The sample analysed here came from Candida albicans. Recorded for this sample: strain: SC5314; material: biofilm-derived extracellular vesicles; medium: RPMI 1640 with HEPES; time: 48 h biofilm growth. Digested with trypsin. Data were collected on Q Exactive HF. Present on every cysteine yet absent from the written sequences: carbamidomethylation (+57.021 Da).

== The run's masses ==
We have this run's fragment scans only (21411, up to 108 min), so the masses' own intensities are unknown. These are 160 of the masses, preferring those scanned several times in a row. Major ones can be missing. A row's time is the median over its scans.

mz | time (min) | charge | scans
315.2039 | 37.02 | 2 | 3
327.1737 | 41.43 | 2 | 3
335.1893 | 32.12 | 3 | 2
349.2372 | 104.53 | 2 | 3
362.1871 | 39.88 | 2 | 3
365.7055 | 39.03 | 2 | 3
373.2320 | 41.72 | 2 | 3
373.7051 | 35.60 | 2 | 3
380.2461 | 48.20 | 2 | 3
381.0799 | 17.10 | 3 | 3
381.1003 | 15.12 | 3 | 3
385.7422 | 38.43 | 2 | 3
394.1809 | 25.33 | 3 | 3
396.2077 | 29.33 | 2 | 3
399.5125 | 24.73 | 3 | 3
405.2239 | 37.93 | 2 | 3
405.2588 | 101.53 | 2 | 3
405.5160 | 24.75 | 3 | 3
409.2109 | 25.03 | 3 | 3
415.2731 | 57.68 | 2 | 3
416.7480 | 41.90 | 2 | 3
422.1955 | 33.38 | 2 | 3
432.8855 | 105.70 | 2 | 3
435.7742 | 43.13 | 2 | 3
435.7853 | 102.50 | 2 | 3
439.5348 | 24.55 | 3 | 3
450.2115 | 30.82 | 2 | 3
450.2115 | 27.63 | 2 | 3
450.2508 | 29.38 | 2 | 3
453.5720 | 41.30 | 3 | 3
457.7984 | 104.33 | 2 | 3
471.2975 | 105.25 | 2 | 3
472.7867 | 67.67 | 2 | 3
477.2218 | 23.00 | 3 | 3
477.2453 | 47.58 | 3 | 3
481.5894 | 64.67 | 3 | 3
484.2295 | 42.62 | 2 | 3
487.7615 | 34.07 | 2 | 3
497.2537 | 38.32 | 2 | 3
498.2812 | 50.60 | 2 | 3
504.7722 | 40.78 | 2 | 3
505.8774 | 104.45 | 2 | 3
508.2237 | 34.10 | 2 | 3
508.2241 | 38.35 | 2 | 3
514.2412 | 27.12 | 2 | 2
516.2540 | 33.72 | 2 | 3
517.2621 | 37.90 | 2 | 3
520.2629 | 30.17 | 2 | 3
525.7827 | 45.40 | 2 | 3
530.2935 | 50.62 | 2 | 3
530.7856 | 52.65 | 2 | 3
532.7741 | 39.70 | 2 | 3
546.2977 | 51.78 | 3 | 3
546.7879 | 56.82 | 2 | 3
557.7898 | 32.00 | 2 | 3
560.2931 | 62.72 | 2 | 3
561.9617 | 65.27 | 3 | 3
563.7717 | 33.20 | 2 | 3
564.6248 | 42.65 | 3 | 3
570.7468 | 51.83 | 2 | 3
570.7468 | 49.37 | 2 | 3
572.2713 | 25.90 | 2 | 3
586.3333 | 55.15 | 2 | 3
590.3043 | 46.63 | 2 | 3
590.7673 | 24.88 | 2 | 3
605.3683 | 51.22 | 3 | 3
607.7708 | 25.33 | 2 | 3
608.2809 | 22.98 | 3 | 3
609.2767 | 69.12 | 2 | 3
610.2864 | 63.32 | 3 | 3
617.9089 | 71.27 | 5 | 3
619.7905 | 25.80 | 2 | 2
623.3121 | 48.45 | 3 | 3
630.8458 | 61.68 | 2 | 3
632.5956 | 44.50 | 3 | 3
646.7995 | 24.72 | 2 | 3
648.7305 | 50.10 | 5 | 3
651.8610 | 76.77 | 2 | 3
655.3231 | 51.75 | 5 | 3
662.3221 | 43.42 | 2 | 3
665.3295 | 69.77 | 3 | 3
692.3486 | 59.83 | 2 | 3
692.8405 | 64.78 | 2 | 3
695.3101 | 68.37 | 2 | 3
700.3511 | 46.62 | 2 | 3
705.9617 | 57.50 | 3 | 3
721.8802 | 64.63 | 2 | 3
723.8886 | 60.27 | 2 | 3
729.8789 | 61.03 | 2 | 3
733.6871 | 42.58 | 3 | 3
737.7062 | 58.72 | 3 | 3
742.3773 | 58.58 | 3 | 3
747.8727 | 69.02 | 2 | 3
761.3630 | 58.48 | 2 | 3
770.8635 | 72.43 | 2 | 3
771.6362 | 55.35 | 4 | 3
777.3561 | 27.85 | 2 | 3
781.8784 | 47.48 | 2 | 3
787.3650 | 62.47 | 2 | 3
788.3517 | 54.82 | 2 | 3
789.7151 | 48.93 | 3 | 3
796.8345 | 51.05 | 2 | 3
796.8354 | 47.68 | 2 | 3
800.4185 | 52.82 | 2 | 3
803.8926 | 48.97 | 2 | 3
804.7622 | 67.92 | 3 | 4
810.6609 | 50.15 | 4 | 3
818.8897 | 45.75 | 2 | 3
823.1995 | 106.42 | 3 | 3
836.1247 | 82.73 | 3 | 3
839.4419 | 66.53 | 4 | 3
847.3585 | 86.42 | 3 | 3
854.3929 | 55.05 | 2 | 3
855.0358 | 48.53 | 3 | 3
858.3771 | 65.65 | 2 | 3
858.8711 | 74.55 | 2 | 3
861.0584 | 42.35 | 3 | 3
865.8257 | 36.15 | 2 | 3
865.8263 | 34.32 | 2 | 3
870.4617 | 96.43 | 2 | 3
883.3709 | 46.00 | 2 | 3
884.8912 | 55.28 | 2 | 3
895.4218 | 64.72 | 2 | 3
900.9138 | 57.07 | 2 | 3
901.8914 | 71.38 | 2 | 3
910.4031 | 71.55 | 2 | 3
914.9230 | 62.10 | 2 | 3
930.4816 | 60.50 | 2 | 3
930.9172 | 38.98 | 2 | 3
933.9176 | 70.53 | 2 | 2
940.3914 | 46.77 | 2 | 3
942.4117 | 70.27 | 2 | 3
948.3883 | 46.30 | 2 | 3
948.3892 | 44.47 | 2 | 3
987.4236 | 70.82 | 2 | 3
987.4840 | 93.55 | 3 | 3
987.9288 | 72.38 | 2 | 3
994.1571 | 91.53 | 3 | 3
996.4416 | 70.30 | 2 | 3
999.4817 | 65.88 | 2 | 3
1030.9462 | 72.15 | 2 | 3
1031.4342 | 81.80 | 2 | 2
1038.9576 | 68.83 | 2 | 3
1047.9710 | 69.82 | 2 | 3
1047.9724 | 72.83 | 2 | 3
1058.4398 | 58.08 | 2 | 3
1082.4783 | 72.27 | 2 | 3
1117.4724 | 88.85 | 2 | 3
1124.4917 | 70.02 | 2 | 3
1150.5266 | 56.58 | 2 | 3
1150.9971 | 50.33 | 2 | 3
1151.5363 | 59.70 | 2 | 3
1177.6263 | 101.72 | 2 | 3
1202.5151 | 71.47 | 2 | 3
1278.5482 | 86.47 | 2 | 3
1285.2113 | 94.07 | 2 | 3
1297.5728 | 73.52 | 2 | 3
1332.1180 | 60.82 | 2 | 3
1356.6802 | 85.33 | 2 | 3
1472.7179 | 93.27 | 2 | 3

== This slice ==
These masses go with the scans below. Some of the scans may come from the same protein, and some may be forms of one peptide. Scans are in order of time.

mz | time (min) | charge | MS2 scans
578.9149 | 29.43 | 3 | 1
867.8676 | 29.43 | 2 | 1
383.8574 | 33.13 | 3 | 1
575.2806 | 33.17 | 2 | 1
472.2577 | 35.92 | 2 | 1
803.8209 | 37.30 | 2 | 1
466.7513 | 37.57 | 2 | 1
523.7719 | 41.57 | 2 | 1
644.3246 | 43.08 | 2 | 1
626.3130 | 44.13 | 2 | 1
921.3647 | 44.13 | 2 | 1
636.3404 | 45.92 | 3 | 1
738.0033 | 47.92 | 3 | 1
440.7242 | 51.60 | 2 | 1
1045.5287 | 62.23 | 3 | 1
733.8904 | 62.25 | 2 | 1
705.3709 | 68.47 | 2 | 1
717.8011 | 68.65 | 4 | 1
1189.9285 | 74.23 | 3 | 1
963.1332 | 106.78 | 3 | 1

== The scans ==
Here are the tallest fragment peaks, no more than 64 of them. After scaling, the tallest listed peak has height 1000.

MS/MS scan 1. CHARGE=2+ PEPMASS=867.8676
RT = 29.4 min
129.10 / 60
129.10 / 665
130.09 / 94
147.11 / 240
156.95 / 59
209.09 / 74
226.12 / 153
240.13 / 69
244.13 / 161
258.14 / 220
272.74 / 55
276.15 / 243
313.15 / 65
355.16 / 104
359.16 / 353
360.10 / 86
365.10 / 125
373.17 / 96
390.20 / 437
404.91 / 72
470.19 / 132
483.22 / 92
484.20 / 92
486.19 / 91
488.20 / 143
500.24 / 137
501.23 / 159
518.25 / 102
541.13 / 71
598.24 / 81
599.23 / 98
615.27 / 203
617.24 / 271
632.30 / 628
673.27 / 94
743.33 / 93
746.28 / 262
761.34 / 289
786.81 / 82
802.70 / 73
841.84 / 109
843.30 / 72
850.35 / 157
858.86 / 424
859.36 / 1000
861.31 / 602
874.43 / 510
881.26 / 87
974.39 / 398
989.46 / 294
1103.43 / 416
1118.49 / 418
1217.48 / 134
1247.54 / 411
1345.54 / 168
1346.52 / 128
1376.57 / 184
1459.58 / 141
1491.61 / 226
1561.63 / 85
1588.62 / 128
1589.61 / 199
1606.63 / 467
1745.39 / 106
Shortlist:
1. KDDEEEDLENQNEK	99%
What each peak is: y_1 at 147.11, y_2 at 276.15, y_3 at 390.20, y_4 at 518.25, y_5 at 632.30, y_6 at 761.34, y_7 at 874.43, y_8 at 989.46, y_9 at 1118.49, y_10 at 1247.54, y_11 at 1376.57, y_12 at 1491.61, y_13 at 1606.63, b_2 at 244.13, b_3 at 359.16, b_4 at 488.20, b_5 at 617.24, b_6 at 746.28, b_7 at 861.31, b_8 at 974.39, b_9 at 1103.43, b_10 at 1217.48, b_11 at 1345.54, b_11^2 at 673.27, b_12 at 1459.58, b_13 at 1588.62, y_1-18 at 129.10, y_1-17 at 130.09, y_2-18 at 258.14, y_3-17 at 373.17, y_4-18 at 500.24, y_4-17 at 501.23, y_5-17 at 615.27, y_6-18 at 743.33, y_13-17 at 1589.61, b_2-18 at 226.12, b_4-18 at 470.19, b_5-18 at 599.23, b_7-18 at 843.30, precursor-18^2 at 858.86, precursor-17^2 at 859.36, int. DDE at 360.10, int. ENQN at 486.19

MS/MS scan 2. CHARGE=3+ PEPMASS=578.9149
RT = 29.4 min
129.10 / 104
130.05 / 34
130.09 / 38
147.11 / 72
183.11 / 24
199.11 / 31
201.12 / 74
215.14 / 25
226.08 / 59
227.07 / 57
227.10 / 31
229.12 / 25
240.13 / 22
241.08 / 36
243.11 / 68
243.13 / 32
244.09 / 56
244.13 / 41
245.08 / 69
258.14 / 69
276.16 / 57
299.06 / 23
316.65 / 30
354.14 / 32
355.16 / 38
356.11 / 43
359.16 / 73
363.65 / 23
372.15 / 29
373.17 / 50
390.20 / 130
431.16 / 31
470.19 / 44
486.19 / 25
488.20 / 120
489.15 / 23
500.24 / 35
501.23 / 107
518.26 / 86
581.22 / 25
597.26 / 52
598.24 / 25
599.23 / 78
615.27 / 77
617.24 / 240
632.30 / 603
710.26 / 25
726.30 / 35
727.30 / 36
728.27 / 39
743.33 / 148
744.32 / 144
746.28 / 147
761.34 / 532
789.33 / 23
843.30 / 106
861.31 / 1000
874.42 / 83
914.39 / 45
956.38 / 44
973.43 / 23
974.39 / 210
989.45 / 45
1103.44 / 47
Same neutral mass as scan 1, at another charge and at about the same time. The peaks in common include scan 1's y_1, y_2, y_3, y_4, y_5, y_6, y_7 and y_8.
Shortlist:
1. KDDEEEDLENQNEK	99%
What each peak is: y_1 at 147.11, y_2 at 276.16, y_3 at 390.20, y_4 at 518.26, y_5 at 632.30, y_5^2 at 316.65, y_6 at 761.34, y_7 at 874.42, y_8 at 989.45, b_2 at 244.13, b_3 at 359.16, b_4 at 488.20, b_5 at 617.24, b_6 at 746.28, b_7 at 861.31, b_7^2 at 431.16, b_8 at 974.39, b_9 at 1103.44, y_1-18 at 129.10, y_1-17 at 130.09, y_2-18 at 258.14, y_3-17 at 373.17, y_4-18 at 500.24, y_4-17 at 501.23, y_5-17 at 615.27, y_6-18 at 743.33, y_6-17 at 744.32, b_2-17 at 227.10, b_4-18 at 470.19, b_5-18 at 599.23, b_6-18 at 728.27, b_7-18 at 843.30, b_8-18 at 956.38, int. DL-28 at 201.12, int. LE-28 at 215.14, int. EN-18 at 226.08, int. DE-18 at 227.07, int. DL at 229.12, int. NQ at 243.11, int. LE at 243.13, int. EN at 244.09, int. DE at 245.08, int. ENQ-18 at 354.14, int. ENQ at 372.15, int. ENQN at 486.19, int. DDEE at 489.15

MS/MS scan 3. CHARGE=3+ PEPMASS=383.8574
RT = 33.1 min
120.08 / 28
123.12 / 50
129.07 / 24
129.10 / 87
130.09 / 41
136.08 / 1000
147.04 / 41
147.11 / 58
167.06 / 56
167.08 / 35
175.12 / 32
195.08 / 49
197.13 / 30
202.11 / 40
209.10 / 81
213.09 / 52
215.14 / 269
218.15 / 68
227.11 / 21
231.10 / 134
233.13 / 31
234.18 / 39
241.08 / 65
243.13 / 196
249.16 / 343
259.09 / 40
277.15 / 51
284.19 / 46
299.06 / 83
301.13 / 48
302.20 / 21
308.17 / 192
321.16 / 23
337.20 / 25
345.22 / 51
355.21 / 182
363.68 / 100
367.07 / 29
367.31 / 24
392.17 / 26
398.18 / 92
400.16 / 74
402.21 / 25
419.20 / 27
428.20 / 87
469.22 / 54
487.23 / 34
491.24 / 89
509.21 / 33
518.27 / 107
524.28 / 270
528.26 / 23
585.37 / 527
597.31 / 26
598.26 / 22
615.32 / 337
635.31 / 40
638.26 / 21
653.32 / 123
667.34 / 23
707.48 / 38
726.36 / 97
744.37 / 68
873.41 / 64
Shortlist:
1. YLEEPYHAK	99%
What each peak is: y_1 at 147.11, y_2 at 218.15, y_3 at 355.21, y_4 at 518.27, y_5 at 615.32, y_5^2 at 308.17, y_6 at 744.37, y_7 at 873.41, b_2 at 277.15, y_1-18 at 129.10, y_1-17 at 130.09, y_3-18 at 337.20, y_6-18 at 726.36, y_6-18^2 at 363.68, y_7-18^2 at 428.20, a_2 at 249.16, int. HA at 209.10, int. LE-28 at 215.14, int. EE-28 at 231.10, int. EE-18 at 241.08, int. LE at 243.13, int. EE at 259.09, int. YH at 301.13, int. PYH at 398.18, int. PYHA at 469.22, Y immonium at 136.08

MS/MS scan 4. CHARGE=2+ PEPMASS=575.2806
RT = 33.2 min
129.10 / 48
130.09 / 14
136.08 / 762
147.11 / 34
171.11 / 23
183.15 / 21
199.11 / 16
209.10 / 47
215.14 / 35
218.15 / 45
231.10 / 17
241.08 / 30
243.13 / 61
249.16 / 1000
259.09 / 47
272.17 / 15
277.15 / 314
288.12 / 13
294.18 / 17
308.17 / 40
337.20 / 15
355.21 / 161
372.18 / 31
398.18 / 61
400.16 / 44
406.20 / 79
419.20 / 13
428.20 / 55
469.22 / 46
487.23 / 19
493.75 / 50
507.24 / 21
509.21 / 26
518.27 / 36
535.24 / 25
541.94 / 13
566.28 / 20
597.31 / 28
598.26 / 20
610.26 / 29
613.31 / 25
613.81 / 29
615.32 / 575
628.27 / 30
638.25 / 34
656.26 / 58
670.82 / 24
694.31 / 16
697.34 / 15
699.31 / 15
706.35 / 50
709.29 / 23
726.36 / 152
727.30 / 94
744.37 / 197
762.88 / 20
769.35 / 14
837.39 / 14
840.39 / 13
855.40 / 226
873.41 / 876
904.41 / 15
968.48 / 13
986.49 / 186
Same neutral mass as scan 3, in a different charge state and at about the same time. The peaks in common include scan 3's y_1, y_2, y_3, y_4, y_5, y_5^2, y_6 and y_7.
Shortlist:
1. YLEEPYHAK	99%
What each peak is: y_1 at 147.11, y_2 at 218.15, y_3 at 355.21, y_4 at 518.27, y_5 at 615.32, y_5^2 at 308.17, y_6 at 744.37, y_7 at 873.41, y_8 at 986.49, y_8^2 at 493.75, b_2 at 277.15, b_3 at 406.20, b_4 at 535.24, y_1-18 at 129.10, y_1-17 at 130.09, y_3-18 at 337.20, y_6-18 at 726.36, y_7-18 at 855.40, y_7-18^2 at 428.20, y_8-18 at 968.48, a_2 at 249.16, a_4 at 507.24, precursor-18^2 at 566.28, int. HA at 209.10, int. LE-28 at 215.14, int. EE-28 at 231.10, int. EE-18 at 241.08, int. LE at 243.13, int. EE at 259.09, int. LEE at 372.18, int. PYH at 398.18, int. PYHA at 469.22, Y immonium at 136.08

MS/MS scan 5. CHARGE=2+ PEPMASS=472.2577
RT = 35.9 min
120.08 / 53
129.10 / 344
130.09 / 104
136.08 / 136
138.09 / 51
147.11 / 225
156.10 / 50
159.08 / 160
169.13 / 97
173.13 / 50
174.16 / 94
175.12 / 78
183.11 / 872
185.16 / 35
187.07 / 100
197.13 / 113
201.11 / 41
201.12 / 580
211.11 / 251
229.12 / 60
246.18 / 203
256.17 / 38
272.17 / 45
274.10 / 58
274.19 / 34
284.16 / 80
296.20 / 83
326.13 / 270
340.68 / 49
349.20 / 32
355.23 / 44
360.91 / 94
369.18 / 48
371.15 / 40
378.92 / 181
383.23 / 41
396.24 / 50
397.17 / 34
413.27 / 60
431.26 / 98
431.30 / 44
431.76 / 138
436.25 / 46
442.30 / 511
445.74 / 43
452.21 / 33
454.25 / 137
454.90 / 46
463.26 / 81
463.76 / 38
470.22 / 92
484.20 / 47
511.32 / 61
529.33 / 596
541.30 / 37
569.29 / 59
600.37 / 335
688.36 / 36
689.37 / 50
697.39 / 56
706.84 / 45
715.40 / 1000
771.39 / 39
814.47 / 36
Shortlist:
1. EVDASPVVK	99%
What each peak is: y_1 at 147.11, y_2 at 246.18, y_4 at 442.30, y_5 at 529.33, y_6 at 600.37, y_7 at 715.40, y_8 at 814.47, b_2 at 229.12, y_1-18 at 129.10, y_1-17 at 130.09, y_5-18 at 511.32, y_5-18^2 at 256.17, y_7-18 at 697.39, y_7-18^2 at 349.20, b_2-18 at 211.11, b_3-18 at 326.13, b_4-18 at 397.17, b_5-18 at 484.20, a_2 at 201.12, int. AS at 159.08, int. PV-28 at 169.13, int. DA at 187.07, int. PV at 197.13, int. DAS at 274.10, int. SPV at 284.16, int. PVV at 296.20, int. DASP at 371.15, int. SPVV at 383.23

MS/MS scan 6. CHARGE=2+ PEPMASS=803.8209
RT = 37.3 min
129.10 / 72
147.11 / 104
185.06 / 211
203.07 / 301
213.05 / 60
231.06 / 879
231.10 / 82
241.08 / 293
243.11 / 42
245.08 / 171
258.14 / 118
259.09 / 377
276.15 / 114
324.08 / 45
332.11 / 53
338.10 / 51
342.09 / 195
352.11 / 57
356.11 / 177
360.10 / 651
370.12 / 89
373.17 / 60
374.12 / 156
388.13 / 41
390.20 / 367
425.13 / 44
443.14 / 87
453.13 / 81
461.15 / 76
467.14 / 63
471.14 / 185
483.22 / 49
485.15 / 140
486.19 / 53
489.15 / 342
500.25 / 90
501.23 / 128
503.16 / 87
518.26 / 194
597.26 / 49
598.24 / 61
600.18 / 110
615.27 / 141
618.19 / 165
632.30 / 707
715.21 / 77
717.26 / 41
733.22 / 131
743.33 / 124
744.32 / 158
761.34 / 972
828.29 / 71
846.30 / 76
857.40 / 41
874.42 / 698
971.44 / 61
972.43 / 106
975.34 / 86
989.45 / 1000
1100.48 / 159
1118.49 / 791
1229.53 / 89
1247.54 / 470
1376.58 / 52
Against scan 1, the neutral mass is about 128.09 Da lighter. Recurring here: scan 1's y_4, y_5, y_6, y_7, y_8, y_9, y_10 and y_11. Shifted by that mass: that scan's b_3 to 231.06 (b_2 here), b_4 to 360.10 (b_3 here), b_5 to 489.15 (b_4 here), b_6 to 618.19 (b_5 here), b_7 to 733.22 (b_6 here).
Shortlist:
1. DDEEEDLENQNEK	99%
What each peak is: y_1 at 147.11, y_2 at 276.15, y_3 at 390.20, y_4 at 518.26, y_5 at 632.30, y_6 at 761.34, y_7 at 874.42, y_8 at 989.45, y_9 at 1118.49, y_10 at 1247.54, y_11 at 1376.58, b_2 at 231.06, b_3 at 360.10, b_4 at 489.15, b_5 at 618.19, b_6 at 733.22, b_7 at 846.30, b_8 at 975.34, y_1-18 at 129.10, y_2-18 at 258.14, y_3-17 at 373.17, y_4-18 at 500.25, y_4-17 at 501.23, y_5-17 at 615.27, y_6-18 at 743.33, y_6-17 at 744.32, y_7-17 at 857.40, y_8-18 at 971.44, y_8-17 at 972.43, y_9-18 at 1100.48, y_10-18 at 1229.53, b_2-18 at 213.05, b_3-18 at 342.09, b_4-18 at 471.14, b_5-18 at 600.18, b_6-18 at 715.21, b_7-18 at 828.29, a_2 at 203.07, a_3 at 332.11, a_4 at 461.15, int. EE-28 at 231.10, int. EE-18 at 241.08, int. NQ at 243.11, int. DE at 245.08, int. EE at 259.09, int. DEE-18 at 356.11, int. EEE-18 at 370.12, int. DEE at 374.12, int. EEE at 388.13, int. ENQN at 486.19, int. DEEE at 503.16

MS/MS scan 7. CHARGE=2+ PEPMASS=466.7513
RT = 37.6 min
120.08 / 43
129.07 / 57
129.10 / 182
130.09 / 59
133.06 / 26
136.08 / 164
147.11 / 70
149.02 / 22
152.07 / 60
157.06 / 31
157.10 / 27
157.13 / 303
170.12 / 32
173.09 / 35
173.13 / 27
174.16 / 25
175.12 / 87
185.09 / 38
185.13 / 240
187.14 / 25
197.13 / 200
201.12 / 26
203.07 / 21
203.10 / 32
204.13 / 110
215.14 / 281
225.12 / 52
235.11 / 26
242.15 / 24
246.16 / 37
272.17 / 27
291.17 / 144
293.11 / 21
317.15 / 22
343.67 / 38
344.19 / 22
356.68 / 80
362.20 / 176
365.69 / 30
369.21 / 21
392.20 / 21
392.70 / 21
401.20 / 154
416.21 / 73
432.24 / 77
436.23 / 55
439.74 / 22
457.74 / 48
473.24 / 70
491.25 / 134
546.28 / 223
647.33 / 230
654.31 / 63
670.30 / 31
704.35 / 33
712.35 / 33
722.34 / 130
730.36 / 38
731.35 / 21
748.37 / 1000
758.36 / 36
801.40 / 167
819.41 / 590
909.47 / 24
Shortlist:
1. IATTNWAR	99%
What each peak is: y_1 at 175.12, y_2 at 246.16, y_3 at 432.24, y_4 at 546.28, y_5 at 647.33, y_6 at 748.37, y_7 at 819.41, b_2 at 185.13, y_6-18 at 730.36, y_6-17 at 731.35, y_6-18^2 at 365.69, y_7-18 at 801.40, y_7-18^2 at 401.20, b_4-18 at 369.21, a_2 at 157.13, precursor-18^2 at 457.74, int. AT at 173.09, int. TT-18 at 185.09, int. TT at 203.10, int. TTN at 317.15

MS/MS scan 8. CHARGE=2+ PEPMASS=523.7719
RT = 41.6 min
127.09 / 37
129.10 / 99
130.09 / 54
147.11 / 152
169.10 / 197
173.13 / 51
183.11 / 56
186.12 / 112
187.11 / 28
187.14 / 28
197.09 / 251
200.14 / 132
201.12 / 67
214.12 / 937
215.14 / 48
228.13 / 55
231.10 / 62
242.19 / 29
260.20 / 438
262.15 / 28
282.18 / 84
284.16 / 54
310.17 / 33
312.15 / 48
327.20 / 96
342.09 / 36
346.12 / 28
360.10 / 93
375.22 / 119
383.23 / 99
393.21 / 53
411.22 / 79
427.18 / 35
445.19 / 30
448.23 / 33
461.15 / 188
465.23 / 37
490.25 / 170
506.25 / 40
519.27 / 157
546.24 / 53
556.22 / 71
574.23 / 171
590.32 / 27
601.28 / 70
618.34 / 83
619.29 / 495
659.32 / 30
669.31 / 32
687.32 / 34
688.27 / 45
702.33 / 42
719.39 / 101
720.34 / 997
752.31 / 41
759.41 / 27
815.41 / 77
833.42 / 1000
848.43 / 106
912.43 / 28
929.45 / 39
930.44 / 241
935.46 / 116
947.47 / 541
Shortlist:
1. VNLTEDDIK	99%
What each peak is: y_1 at 147.11, y_2 at 260.20, y_3 at 375.22, y_4 at 490.25, y_5 at 619.29, y_6 at 720.34, y_7 at 833.42, y_8 at 947.47, b_2 at 214.12, b_3 at 327.20, y_1-18 at 129.10, y_1-17 at 130.09, y_2-18 at 242.19, y_5-18 at 601.28, y_6-18 at 702.33, y_7-18 at 815.41, y_8-18 at 929.45, y_8-17 at 930.44, y_8-18^2 at 465.23, b_2-17 at 197.09, b_3-17 at 310.17, b_4-17 at 411.22, a_2 at 186.12, int. LT-28 at 187.14, int. NL-28 at 200.14, int. LT at 215.14, int. NL at 228.13, int. TE at 231.10, int. EDD-18 at 342.09, int. TED at 346.12, int. EDD at 360.10, int. TEDD at 461.15

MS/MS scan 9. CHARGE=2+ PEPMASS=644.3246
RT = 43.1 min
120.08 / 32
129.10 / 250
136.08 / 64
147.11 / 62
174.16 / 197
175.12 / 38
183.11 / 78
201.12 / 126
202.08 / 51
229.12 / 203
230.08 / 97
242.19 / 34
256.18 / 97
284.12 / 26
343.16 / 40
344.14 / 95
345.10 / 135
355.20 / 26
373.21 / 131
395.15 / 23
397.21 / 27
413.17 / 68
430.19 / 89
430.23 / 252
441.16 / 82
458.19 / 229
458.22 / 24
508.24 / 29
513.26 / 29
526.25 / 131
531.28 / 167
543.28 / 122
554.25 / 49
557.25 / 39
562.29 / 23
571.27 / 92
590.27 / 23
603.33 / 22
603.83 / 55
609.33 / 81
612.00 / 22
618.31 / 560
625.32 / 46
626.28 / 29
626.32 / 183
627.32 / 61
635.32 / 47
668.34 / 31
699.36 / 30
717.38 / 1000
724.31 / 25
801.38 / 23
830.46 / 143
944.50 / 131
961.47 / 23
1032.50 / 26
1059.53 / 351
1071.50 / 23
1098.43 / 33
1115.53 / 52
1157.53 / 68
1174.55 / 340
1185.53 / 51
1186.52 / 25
Shortlist:
1. IDDNIVSTGPEK	99%
What each peak is: y_1 at 147.11, y_3 at 373.21, y_4 at 430.23, y_5 at 531.28, y_6 at 618.31, y_7 at 717.38, y_8 at 830.46, y_9 at 944.50, y_10 at 1059.53, y_11 at 1174.55, b_2 at 229.12, b_3 at 344.14, b_4 at 458.19, b_5 at 571.27, y_1-18 at 129.10, y_3-18 at 355.20, y_5-18 at 513.26, y_7-18 at 699.36, y_11-17 at 1157.53, b_4-17 at 441.16, b_5-17 at 554.25, a_2 at 201.12, a_4 at 430.19, a_5 at 543.28, precursor-18^2 at 635.32, int. DN-28 at 202.08, int. DN at 230.08, int. GPE at 284.12, int. DNI at 343.16, int. DDN at 345.10

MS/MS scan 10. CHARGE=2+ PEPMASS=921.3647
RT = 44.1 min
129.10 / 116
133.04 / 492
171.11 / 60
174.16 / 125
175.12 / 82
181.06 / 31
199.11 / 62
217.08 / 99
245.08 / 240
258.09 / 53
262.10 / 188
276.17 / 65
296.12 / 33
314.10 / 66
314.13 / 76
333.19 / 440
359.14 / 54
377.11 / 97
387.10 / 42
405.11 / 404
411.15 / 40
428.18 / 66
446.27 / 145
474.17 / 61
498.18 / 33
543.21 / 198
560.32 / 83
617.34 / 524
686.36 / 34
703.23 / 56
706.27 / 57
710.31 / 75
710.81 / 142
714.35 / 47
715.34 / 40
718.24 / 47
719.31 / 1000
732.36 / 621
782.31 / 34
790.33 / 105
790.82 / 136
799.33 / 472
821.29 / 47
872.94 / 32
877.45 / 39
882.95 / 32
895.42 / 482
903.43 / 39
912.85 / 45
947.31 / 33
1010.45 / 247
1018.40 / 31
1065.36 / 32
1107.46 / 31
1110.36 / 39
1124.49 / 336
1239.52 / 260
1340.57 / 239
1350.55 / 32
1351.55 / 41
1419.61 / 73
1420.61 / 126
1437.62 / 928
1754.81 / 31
Shortlist:
1. DECPTDNDYN(deam)GNIGTR	99%
What each peak is: y_1 at 175.12, y_2 at 276.17, y_3 at 333.19, y_4 at 446.27, y_5 at 560.32, y_6 at 617.34, y_7 at 732.36, y_8 at 895.42, y_9 at 1010.45, y_10 at 1124.49, y_11 at 1239.52, y_12 at 1340.57, y_13 at 1437.62, y_13^2 at 719.31, y_14^2 at 799.33, b_2 at 245.08, b_3 at 405.11, b_6 at 718.24, b_8 at 947.31, b_9 at 1110.36, y_7-18 at 714.35, y_7-17 at 715.34, y_10-17 at 1107.46, y_13-18 at 1419.61, y_13-17 at 1420.61, y_13-18^2 at 710.31, y_13-17^2 at 710.81, y_14-18^2 at 790.33, y_14-17^2 at 790.82, b_3-18 at 387.10, a_2 at 217.08, a_3 at 377.11, precursor-17^2 at 912.85, int. IG at 171.11, int. PT at 199.11, int. CP at 258.09, int. PTD-18 at 296.12, int. PTD at 314.13, int. CPT at 359.14, int. PTDN at 428.18, int. CPTD at 474.17, int. PTDND at 543.21, int. PTDNDY at 706.27, C(cam) immonium at 133.04

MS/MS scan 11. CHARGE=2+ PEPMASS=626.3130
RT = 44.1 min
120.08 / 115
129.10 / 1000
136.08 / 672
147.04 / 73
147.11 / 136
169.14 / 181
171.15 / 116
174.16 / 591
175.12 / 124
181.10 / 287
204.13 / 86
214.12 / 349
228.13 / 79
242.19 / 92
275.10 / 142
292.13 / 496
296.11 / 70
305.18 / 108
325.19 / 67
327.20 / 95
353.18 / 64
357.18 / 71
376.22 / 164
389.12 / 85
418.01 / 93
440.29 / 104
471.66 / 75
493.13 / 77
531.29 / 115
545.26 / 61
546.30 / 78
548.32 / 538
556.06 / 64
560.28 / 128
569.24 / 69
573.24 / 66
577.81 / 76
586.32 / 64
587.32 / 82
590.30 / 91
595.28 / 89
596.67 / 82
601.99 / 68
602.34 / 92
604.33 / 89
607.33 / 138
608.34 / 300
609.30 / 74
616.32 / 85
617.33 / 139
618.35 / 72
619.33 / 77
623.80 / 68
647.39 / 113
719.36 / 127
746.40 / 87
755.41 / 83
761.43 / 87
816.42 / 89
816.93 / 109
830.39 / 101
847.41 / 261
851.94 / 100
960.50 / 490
Shortlist:
1. YQIQDDIATGK	99%
What each peak is: y_1 at 147.11, y_2 at 204.13, y_3 at 305.18, y_4 at 376.22, y_6 at 604.33, y_7 at 719.36, y_8 at 847.41, y_9 at 960.50, b_2 at 292.13, y_1-18 at 129.10, y_6-18 at 586.32, y_8-17 at 830.39, b_2-17 at 275.10, int. IQD at 357.18, Y immonium at 136.08

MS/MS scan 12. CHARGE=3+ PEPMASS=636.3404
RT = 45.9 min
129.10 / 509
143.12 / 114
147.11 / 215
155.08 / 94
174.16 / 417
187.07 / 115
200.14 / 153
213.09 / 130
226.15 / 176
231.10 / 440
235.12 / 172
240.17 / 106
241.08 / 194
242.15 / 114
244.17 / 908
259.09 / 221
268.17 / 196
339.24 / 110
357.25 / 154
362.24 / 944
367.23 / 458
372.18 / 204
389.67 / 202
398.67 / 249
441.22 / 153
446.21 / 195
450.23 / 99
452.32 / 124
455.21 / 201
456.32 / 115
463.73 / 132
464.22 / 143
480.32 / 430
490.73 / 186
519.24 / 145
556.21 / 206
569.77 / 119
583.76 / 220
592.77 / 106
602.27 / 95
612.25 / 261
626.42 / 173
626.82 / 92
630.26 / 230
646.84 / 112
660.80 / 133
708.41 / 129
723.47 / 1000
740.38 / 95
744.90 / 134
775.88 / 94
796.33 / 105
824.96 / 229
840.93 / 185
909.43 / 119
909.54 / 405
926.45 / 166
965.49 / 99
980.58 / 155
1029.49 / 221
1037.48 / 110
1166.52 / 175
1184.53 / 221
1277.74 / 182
Shortlist:
1. EEPHHPSLAGEPGIVIPK	99%
What each peak is: y_1 at 147.11, y_2 at 244.17, y_3 at 357.25, y_4 at 456.32, y_6 at 626.42, y_7 at 723.47, y_7^2 at 362.24, y_9 at 909.54, y_10 at 980.58, y_13 at 1277.74, y_16^2 at 824.96, b_2 at 259.09, b_5 at 630.26, b_8^2 at 464.22, b_11 at 1184.53, b_11^2 at 592.77, b_15^2 at 775.88, y_1-18 at 129.10, y_2-18 at 226.15, y_3-18 at 339.24, b_2-18 at 241.08, b_5-18 at 612.25, b_7-18 at 796.33, b_7-18^2 at 398.67, b_8-18 at 909.43, b_8-18^2 at 455.21, b_9-18^2 at 490.73, b_10-18 at 1037.48, b_10-18^2 at 519.24, b_11-18 at 1166.52, b_11-18^2 at 583.76, b_13-18^2 at 660.80, a_2 at 231.10, a_5 at 602.27, int. PG at 155.08, int. GE at 187.07, int. PH at 235.12, int. LAG at 242.15, int. PGI at 268.17, int. PGIV at 367.23, int. PHH at 372.18, int. PGIVI at 480.32

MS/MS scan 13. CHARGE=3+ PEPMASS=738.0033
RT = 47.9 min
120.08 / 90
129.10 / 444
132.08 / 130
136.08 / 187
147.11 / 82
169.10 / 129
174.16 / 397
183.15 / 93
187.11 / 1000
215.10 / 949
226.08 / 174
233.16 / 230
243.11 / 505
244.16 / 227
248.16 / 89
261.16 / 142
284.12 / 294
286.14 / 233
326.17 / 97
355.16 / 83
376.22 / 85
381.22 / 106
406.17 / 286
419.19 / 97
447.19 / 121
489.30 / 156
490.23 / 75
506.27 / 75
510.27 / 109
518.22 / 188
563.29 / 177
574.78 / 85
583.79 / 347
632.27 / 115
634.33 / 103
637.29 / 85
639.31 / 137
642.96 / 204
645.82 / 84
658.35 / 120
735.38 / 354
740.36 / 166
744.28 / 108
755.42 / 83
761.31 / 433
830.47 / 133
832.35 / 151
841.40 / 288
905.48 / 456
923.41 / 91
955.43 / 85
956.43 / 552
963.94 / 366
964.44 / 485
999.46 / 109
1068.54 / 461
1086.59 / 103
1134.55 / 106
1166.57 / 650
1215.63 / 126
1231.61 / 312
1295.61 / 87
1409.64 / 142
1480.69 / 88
Shortlist:
1. DVAPADYANEPIDTTEEHPK	99%
What each peak is: y_1 at 147.11, y_2 at 244.16, y_3 at 381.22, y_4 at 510.27, y_5 at 639.31, y_6 at 740.36, y_7 at 841.40, y_8 at 956.43, y_10 at 1166.57, y_10^2 at 583.79, y_11 at 1295.61, y_12 at 1409.64, y_13 at 1480.69, y_17^2 at 963.94, y_17^3 at 642.96, y_18^2 at 999.46, b_2 at 215.10, b_3 at 286.14, y_1-18 at 129.10, y_10-18^2 at 574.78, y_17-17^2 at 955.43, a_2 at 187.11, int. AP at 169.10, int. PAD at 284.12, int. PID at 326.17, int. APAD at 355.16, int. PADY at 447.19, int. PADYA at 518.22, int. PADYAN at 632.27, Y immonium at 136.08, y_17^2+i at 964.44
Probable second peptide in the scan: FLEQQNQVLQTK, charge 2, m/z 738.40; its peaks: y_2 at 248.16, b_2 at 261.16, y_3 at 376.22, y_4 at 489.30, y_7 at 830.47, y_9 at 1086.59, y_10 at 1215.63

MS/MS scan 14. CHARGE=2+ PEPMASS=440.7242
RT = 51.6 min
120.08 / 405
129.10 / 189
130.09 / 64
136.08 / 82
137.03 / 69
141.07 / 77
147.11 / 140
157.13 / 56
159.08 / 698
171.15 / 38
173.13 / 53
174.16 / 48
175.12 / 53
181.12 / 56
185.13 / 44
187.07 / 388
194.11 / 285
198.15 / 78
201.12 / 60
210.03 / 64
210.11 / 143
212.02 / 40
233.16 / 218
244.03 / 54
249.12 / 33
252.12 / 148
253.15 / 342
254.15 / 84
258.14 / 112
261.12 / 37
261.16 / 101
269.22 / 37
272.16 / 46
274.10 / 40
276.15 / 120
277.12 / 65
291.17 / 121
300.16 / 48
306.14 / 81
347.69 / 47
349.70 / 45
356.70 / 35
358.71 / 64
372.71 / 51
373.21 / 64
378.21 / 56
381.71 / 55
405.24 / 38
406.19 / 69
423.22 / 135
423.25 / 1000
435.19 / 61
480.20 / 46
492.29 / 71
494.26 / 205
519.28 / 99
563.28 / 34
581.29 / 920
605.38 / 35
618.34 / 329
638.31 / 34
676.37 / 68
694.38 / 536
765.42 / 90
Shortlist:
1. DALSAFEK	99%
What each peak is: y_1 at 147.11, y_2 at 276.15, y_3 at 423.22, y_4 at 494.26, y_5 at 581.29, y_6 at 694.38, y_6^2 at 347.69, y_7 at 765.42, b_2 at 187.07, b_3 at 300.16, y_1-18 at 129.10, y_1-17 at 130.09, y_2-18 at 258.14, y_3-17 at 406.19, y_5-18 at 563.28, y_6-18 at 676.37, a_2 at 159.08, a_3 at 272.16, int. AL-28 at 157.13, int. LS-28 at 173.13, int. AL at 185.13, int. LS at 201.12, int. FE-28 at 249.12, int. FE at 277.12, int. SAF at 306.14, int. SAFE at 435.19, F immonium at 120.08

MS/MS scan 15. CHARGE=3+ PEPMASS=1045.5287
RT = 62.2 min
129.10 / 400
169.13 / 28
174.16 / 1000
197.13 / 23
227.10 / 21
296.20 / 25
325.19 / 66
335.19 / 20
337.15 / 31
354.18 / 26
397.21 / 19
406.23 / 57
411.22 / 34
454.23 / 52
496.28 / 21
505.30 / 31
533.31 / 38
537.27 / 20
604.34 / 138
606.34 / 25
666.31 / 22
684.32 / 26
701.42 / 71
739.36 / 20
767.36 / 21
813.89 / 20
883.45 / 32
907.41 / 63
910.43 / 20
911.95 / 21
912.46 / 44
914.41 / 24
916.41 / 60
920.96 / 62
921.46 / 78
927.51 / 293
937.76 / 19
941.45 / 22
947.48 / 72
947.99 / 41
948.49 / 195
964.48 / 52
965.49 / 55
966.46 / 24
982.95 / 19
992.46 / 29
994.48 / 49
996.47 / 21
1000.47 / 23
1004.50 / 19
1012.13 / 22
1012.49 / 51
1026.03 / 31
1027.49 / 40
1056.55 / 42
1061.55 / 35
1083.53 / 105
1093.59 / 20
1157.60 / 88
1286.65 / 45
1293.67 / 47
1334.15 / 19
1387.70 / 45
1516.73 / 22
Shortlist:
1. AEPVVDQTTAAPIPVQETETEPEPVVATSK with an M+1 precursor	99%
What each peak is: y_3 at 335.19, y_4 at 406.23, y_5 at 505.30, y_7 at 701.42, y_9 at 927.51, y_10 at 1056.55, y_11 at 1157.60, y_12 at 1286.65, y_13 at 1387.70, y_14 at 1516.73, y_17^2 at 920.96, y_19^2 at 1026.03, y_20^2 at 1061.55, b_4 at 397.21, b_5 at 496.28, b_7 at 739.36, b_10 at 1012.49, b_11 at 1083.53, b_13 at 1293.67, y_1-18 at 129.10, y_15-18^2 at 813.89, y_17-18^2 at 911.95, b_10-18 at 994.48, int. PVV at 296.20, int. PVQ at 325.19, int. PVVD at 411.22, int. PVQE at 454.23, int. PVQETE at 684.32, y_17-18^2+i at 912.46, y_17^2+i at 921.46

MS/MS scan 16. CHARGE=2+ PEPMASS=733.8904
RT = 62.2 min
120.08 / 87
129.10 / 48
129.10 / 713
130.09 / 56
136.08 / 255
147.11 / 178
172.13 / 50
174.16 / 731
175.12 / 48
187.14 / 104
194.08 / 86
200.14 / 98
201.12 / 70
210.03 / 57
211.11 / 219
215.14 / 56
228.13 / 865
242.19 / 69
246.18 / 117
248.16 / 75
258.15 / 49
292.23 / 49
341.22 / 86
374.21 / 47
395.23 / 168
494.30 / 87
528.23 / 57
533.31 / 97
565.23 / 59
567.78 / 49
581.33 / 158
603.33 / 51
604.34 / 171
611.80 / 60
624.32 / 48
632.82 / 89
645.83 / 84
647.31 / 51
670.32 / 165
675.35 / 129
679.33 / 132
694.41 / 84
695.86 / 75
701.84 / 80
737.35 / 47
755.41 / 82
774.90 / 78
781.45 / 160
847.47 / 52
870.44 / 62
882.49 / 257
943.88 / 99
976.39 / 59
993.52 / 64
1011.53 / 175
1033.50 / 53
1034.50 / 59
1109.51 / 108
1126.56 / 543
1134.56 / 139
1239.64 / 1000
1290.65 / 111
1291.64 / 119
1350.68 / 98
Shortlist:
1. VQLDETSISVFTK	99%
What each peak is: y_1 at 147.11, y_2 at 248.16, y_3 at 395.23, y_4 at 494.30, y_5 at 581.33, y_6 at 694.41, y_7 at 781.45, y_8 at 882.49, y_9 at 1011.53, y_10 at 1126.56, y_11 at 1239.64, b_2 at 228.13, b_3 at 341.22, y_1-18 at 129.10, y_1-17 at 130.09, y_9-18 at 993.52, y_12-17 at 1350.68, y_12-18^2 at 675.35, b_2-17 at 211.11, a_2 at 200.14, int. SI at 201.12, F immonium at 120.08

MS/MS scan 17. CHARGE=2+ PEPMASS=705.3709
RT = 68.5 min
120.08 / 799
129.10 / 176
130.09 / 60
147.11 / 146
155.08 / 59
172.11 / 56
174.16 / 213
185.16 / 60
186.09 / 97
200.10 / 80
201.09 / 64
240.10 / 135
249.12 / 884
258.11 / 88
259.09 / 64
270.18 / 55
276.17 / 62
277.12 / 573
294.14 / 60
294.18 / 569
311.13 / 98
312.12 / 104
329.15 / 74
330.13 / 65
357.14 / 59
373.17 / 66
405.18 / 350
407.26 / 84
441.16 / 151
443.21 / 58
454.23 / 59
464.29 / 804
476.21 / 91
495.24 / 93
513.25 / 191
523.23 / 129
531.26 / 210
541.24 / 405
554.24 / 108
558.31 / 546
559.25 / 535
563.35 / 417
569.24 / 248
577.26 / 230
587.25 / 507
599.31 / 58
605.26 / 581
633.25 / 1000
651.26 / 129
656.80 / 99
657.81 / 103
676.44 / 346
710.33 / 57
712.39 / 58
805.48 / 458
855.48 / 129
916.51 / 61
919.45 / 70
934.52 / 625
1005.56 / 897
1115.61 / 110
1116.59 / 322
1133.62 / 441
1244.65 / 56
Shortlist:
1. FEQAEELVGIFK	99%
What each peak is: y_1 at 147.11, y_2 at 294.18, y_3 at 407.26, y_4 at 464.29, y_5 at 563.35, y_6 at 676.44, y_7 at 805.48, y_8 at 934.52, y_9 at 1005.56, y_10 at 1133.62, b_2 at 277.12, b_3 at 405.18, b_4 at 476.21, b_5 at 605.26, y_1-18 at 129.10, y_1-17 at 130.09, y_2-18 at 276.17, y_8-18 at 916.51, y_10-18 at 1115.61, y_10-17 at 1116.59, y_10-18^2 at 558.31, y_11-18 at 1244.65, b_5-18 at 587.25, a_2 at 249.12, a_5 at 577.26, int. QA-28 at 172.11, int. QA at 200.10, int. AE at 201.09, int. EQ-18 at 240.10, int. EQ at 258.11, int. EE at 259.09, int. LVG at 270.18, int. EQA-18 at 311.13, int. AEE-18 at 312.12, int. EQA at 329.15, int. AEE at 330.13, int. AEEL at 443.21, F immonium at 120.08

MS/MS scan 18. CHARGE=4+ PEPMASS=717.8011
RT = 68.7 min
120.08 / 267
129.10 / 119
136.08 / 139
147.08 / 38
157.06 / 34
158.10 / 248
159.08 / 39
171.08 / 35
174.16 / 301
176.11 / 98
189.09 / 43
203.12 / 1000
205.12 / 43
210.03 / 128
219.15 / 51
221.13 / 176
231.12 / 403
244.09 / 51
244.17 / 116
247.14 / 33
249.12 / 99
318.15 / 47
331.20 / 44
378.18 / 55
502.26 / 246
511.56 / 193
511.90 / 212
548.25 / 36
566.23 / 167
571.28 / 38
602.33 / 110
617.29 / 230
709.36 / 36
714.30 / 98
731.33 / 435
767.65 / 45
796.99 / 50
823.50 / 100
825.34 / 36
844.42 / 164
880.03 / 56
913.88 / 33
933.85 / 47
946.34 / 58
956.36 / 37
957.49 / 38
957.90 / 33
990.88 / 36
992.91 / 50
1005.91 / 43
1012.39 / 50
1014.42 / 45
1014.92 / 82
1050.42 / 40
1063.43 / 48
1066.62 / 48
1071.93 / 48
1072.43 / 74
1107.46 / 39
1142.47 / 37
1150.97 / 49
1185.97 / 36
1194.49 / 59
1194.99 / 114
Shortlist: unassigned

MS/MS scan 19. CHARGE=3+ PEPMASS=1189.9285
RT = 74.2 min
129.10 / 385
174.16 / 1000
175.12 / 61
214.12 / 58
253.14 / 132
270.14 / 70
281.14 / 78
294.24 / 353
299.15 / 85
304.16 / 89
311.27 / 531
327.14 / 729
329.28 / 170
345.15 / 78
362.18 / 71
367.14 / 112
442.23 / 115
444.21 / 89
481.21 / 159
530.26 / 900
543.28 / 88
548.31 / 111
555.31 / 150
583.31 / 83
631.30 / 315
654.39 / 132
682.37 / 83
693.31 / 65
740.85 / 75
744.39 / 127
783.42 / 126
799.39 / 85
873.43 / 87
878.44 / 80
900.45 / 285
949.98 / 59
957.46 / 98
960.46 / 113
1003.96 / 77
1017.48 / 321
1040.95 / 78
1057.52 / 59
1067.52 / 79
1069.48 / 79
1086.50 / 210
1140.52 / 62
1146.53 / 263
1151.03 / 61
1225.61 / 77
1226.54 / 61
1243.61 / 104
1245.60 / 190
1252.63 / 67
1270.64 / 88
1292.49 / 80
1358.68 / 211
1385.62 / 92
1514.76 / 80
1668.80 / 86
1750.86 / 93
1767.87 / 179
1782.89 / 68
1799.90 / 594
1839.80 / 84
Shortlist:
1. NVTEVGTANAEPDSLVAVPSTGVLVEGSELTPEER with an M+1 precursor	99%
What each peak is: y_1 at 175.12, y_2 at 304.16, y_4 at 530.26, y_5 at 631.30, y_6 at 744.39, y_7 at 873.43, y_8 at 960.46, y_9 at 1017.48, y_10 at 1146.53, y_11 at 1245.60, y_12 at 1358.68, y_14 at 1514.76, y_17 at 1799.90, y_17^2 at 900.45, y_18^2 at 949.98, b_2 at 214.12, b_4 at 444.21, b_5 at 543.28, b_10 at 957.46, b_11 at 1086.50, b_14 at 1385.62, b_17 at 1668.80, b_18 at 1767.87, b_11-17 at 1069.48, b_18-17 at 1750.86, int. PSTGV at 442.23, int. PSTGVL at 555.31, int. PDSLVA at 583.31

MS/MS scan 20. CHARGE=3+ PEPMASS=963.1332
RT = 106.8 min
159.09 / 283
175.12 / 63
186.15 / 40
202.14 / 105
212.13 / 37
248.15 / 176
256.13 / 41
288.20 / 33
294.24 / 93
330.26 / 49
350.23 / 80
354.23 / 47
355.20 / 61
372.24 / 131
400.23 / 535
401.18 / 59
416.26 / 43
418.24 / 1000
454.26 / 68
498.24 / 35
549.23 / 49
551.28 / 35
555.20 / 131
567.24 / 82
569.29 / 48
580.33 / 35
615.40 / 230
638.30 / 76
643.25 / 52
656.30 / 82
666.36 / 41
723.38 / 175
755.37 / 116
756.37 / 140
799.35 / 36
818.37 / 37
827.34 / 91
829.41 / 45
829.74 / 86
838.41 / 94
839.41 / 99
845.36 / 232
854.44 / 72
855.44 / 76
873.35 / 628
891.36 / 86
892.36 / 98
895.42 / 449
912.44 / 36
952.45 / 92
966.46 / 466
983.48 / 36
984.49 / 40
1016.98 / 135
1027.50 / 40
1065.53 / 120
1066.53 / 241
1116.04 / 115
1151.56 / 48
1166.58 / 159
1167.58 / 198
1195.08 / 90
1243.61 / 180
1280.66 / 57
Shortlist: no reliable match

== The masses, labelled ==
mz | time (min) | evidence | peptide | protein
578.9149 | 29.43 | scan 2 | KDDEEEDLENQNEK | ZRT2
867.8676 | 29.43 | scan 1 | KDDEEEDLENQNEK | ZRT2
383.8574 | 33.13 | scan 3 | YLEEPYHAK | Aldo/keto reductase family protein (A0A8H6F0N5)
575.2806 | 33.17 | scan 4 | YLEEPYHAK | Aldo/keto reductase family protein (A0A8H6F0N5)
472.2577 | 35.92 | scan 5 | EVDASPVVK | MDG1
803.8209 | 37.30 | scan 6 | DDEEEDLENQNEK | ZRT2
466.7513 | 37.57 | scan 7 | IATTNWAR | ZRT2
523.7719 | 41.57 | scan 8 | VNLTEDDIK | Aldo/keto reductase family protein (A0A8H6F0N5)
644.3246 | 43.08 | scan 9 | IDDNIVSTGPEK | MDG1
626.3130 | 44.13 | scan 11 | YQIQDDIATGK | ADO1
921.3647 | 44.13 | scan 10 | DECPTDNDYN(deam)GNIGTR | ZRT2
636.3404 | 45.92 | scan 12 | EEPHHPSLAGEPGIVIPK | MDG1
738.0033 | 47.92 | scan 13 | DVAPADYANEPIDTTEEHPK | MDG1
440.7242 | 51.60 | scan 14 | DALSAFEK | MDG1
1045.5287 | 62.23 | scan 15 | AEPVVDQTTAAPIPVQETETEPEPVVATSK with an M+1 precursor | MDG1
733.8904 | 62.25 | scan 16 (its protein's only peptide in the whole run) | VQLDETSISVFTK | Uncharacterized protein (A0A8H6BRZ2) (rests on one peptide)
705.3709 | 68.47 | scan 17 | FEQAEELVGIFK | Aldo/keto reductase family protein (A0A8H6F0N5)
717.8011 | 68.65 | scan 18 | unknown | -
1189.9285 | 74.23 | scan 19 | NVTEVGTANAEPDSLVAVPSTGVLVEGSELTPEER with an M+1 precursor | MDG1
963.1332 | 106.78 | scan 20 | unknown | -

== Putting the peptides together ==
- Scans 1, 2, 6, 7 and 10: 4 peptides of Low-affinity Zn(2+) transporter (ZRT2, A0A1D8PGN5). These scans cover residues 17-32, 160-173 and 262-269 of its 370 residues.
- Scans 3, 4, 8 and 17: 3 peptides of Aldo/keto reductase family protein (FOB64_006344, A0A8H6F0N5). These scans cover residues 308-337 of its 344 residues.
- Scans 5, 9, 12, 13, 14, 15 and 19: 7 peptides of Mdg1p (MDG1, A0A1D8PFV7). These scans cover residues 128-145, 148-155, 235-269, 407-418, 456-505 and 520-528 of its 660 residues.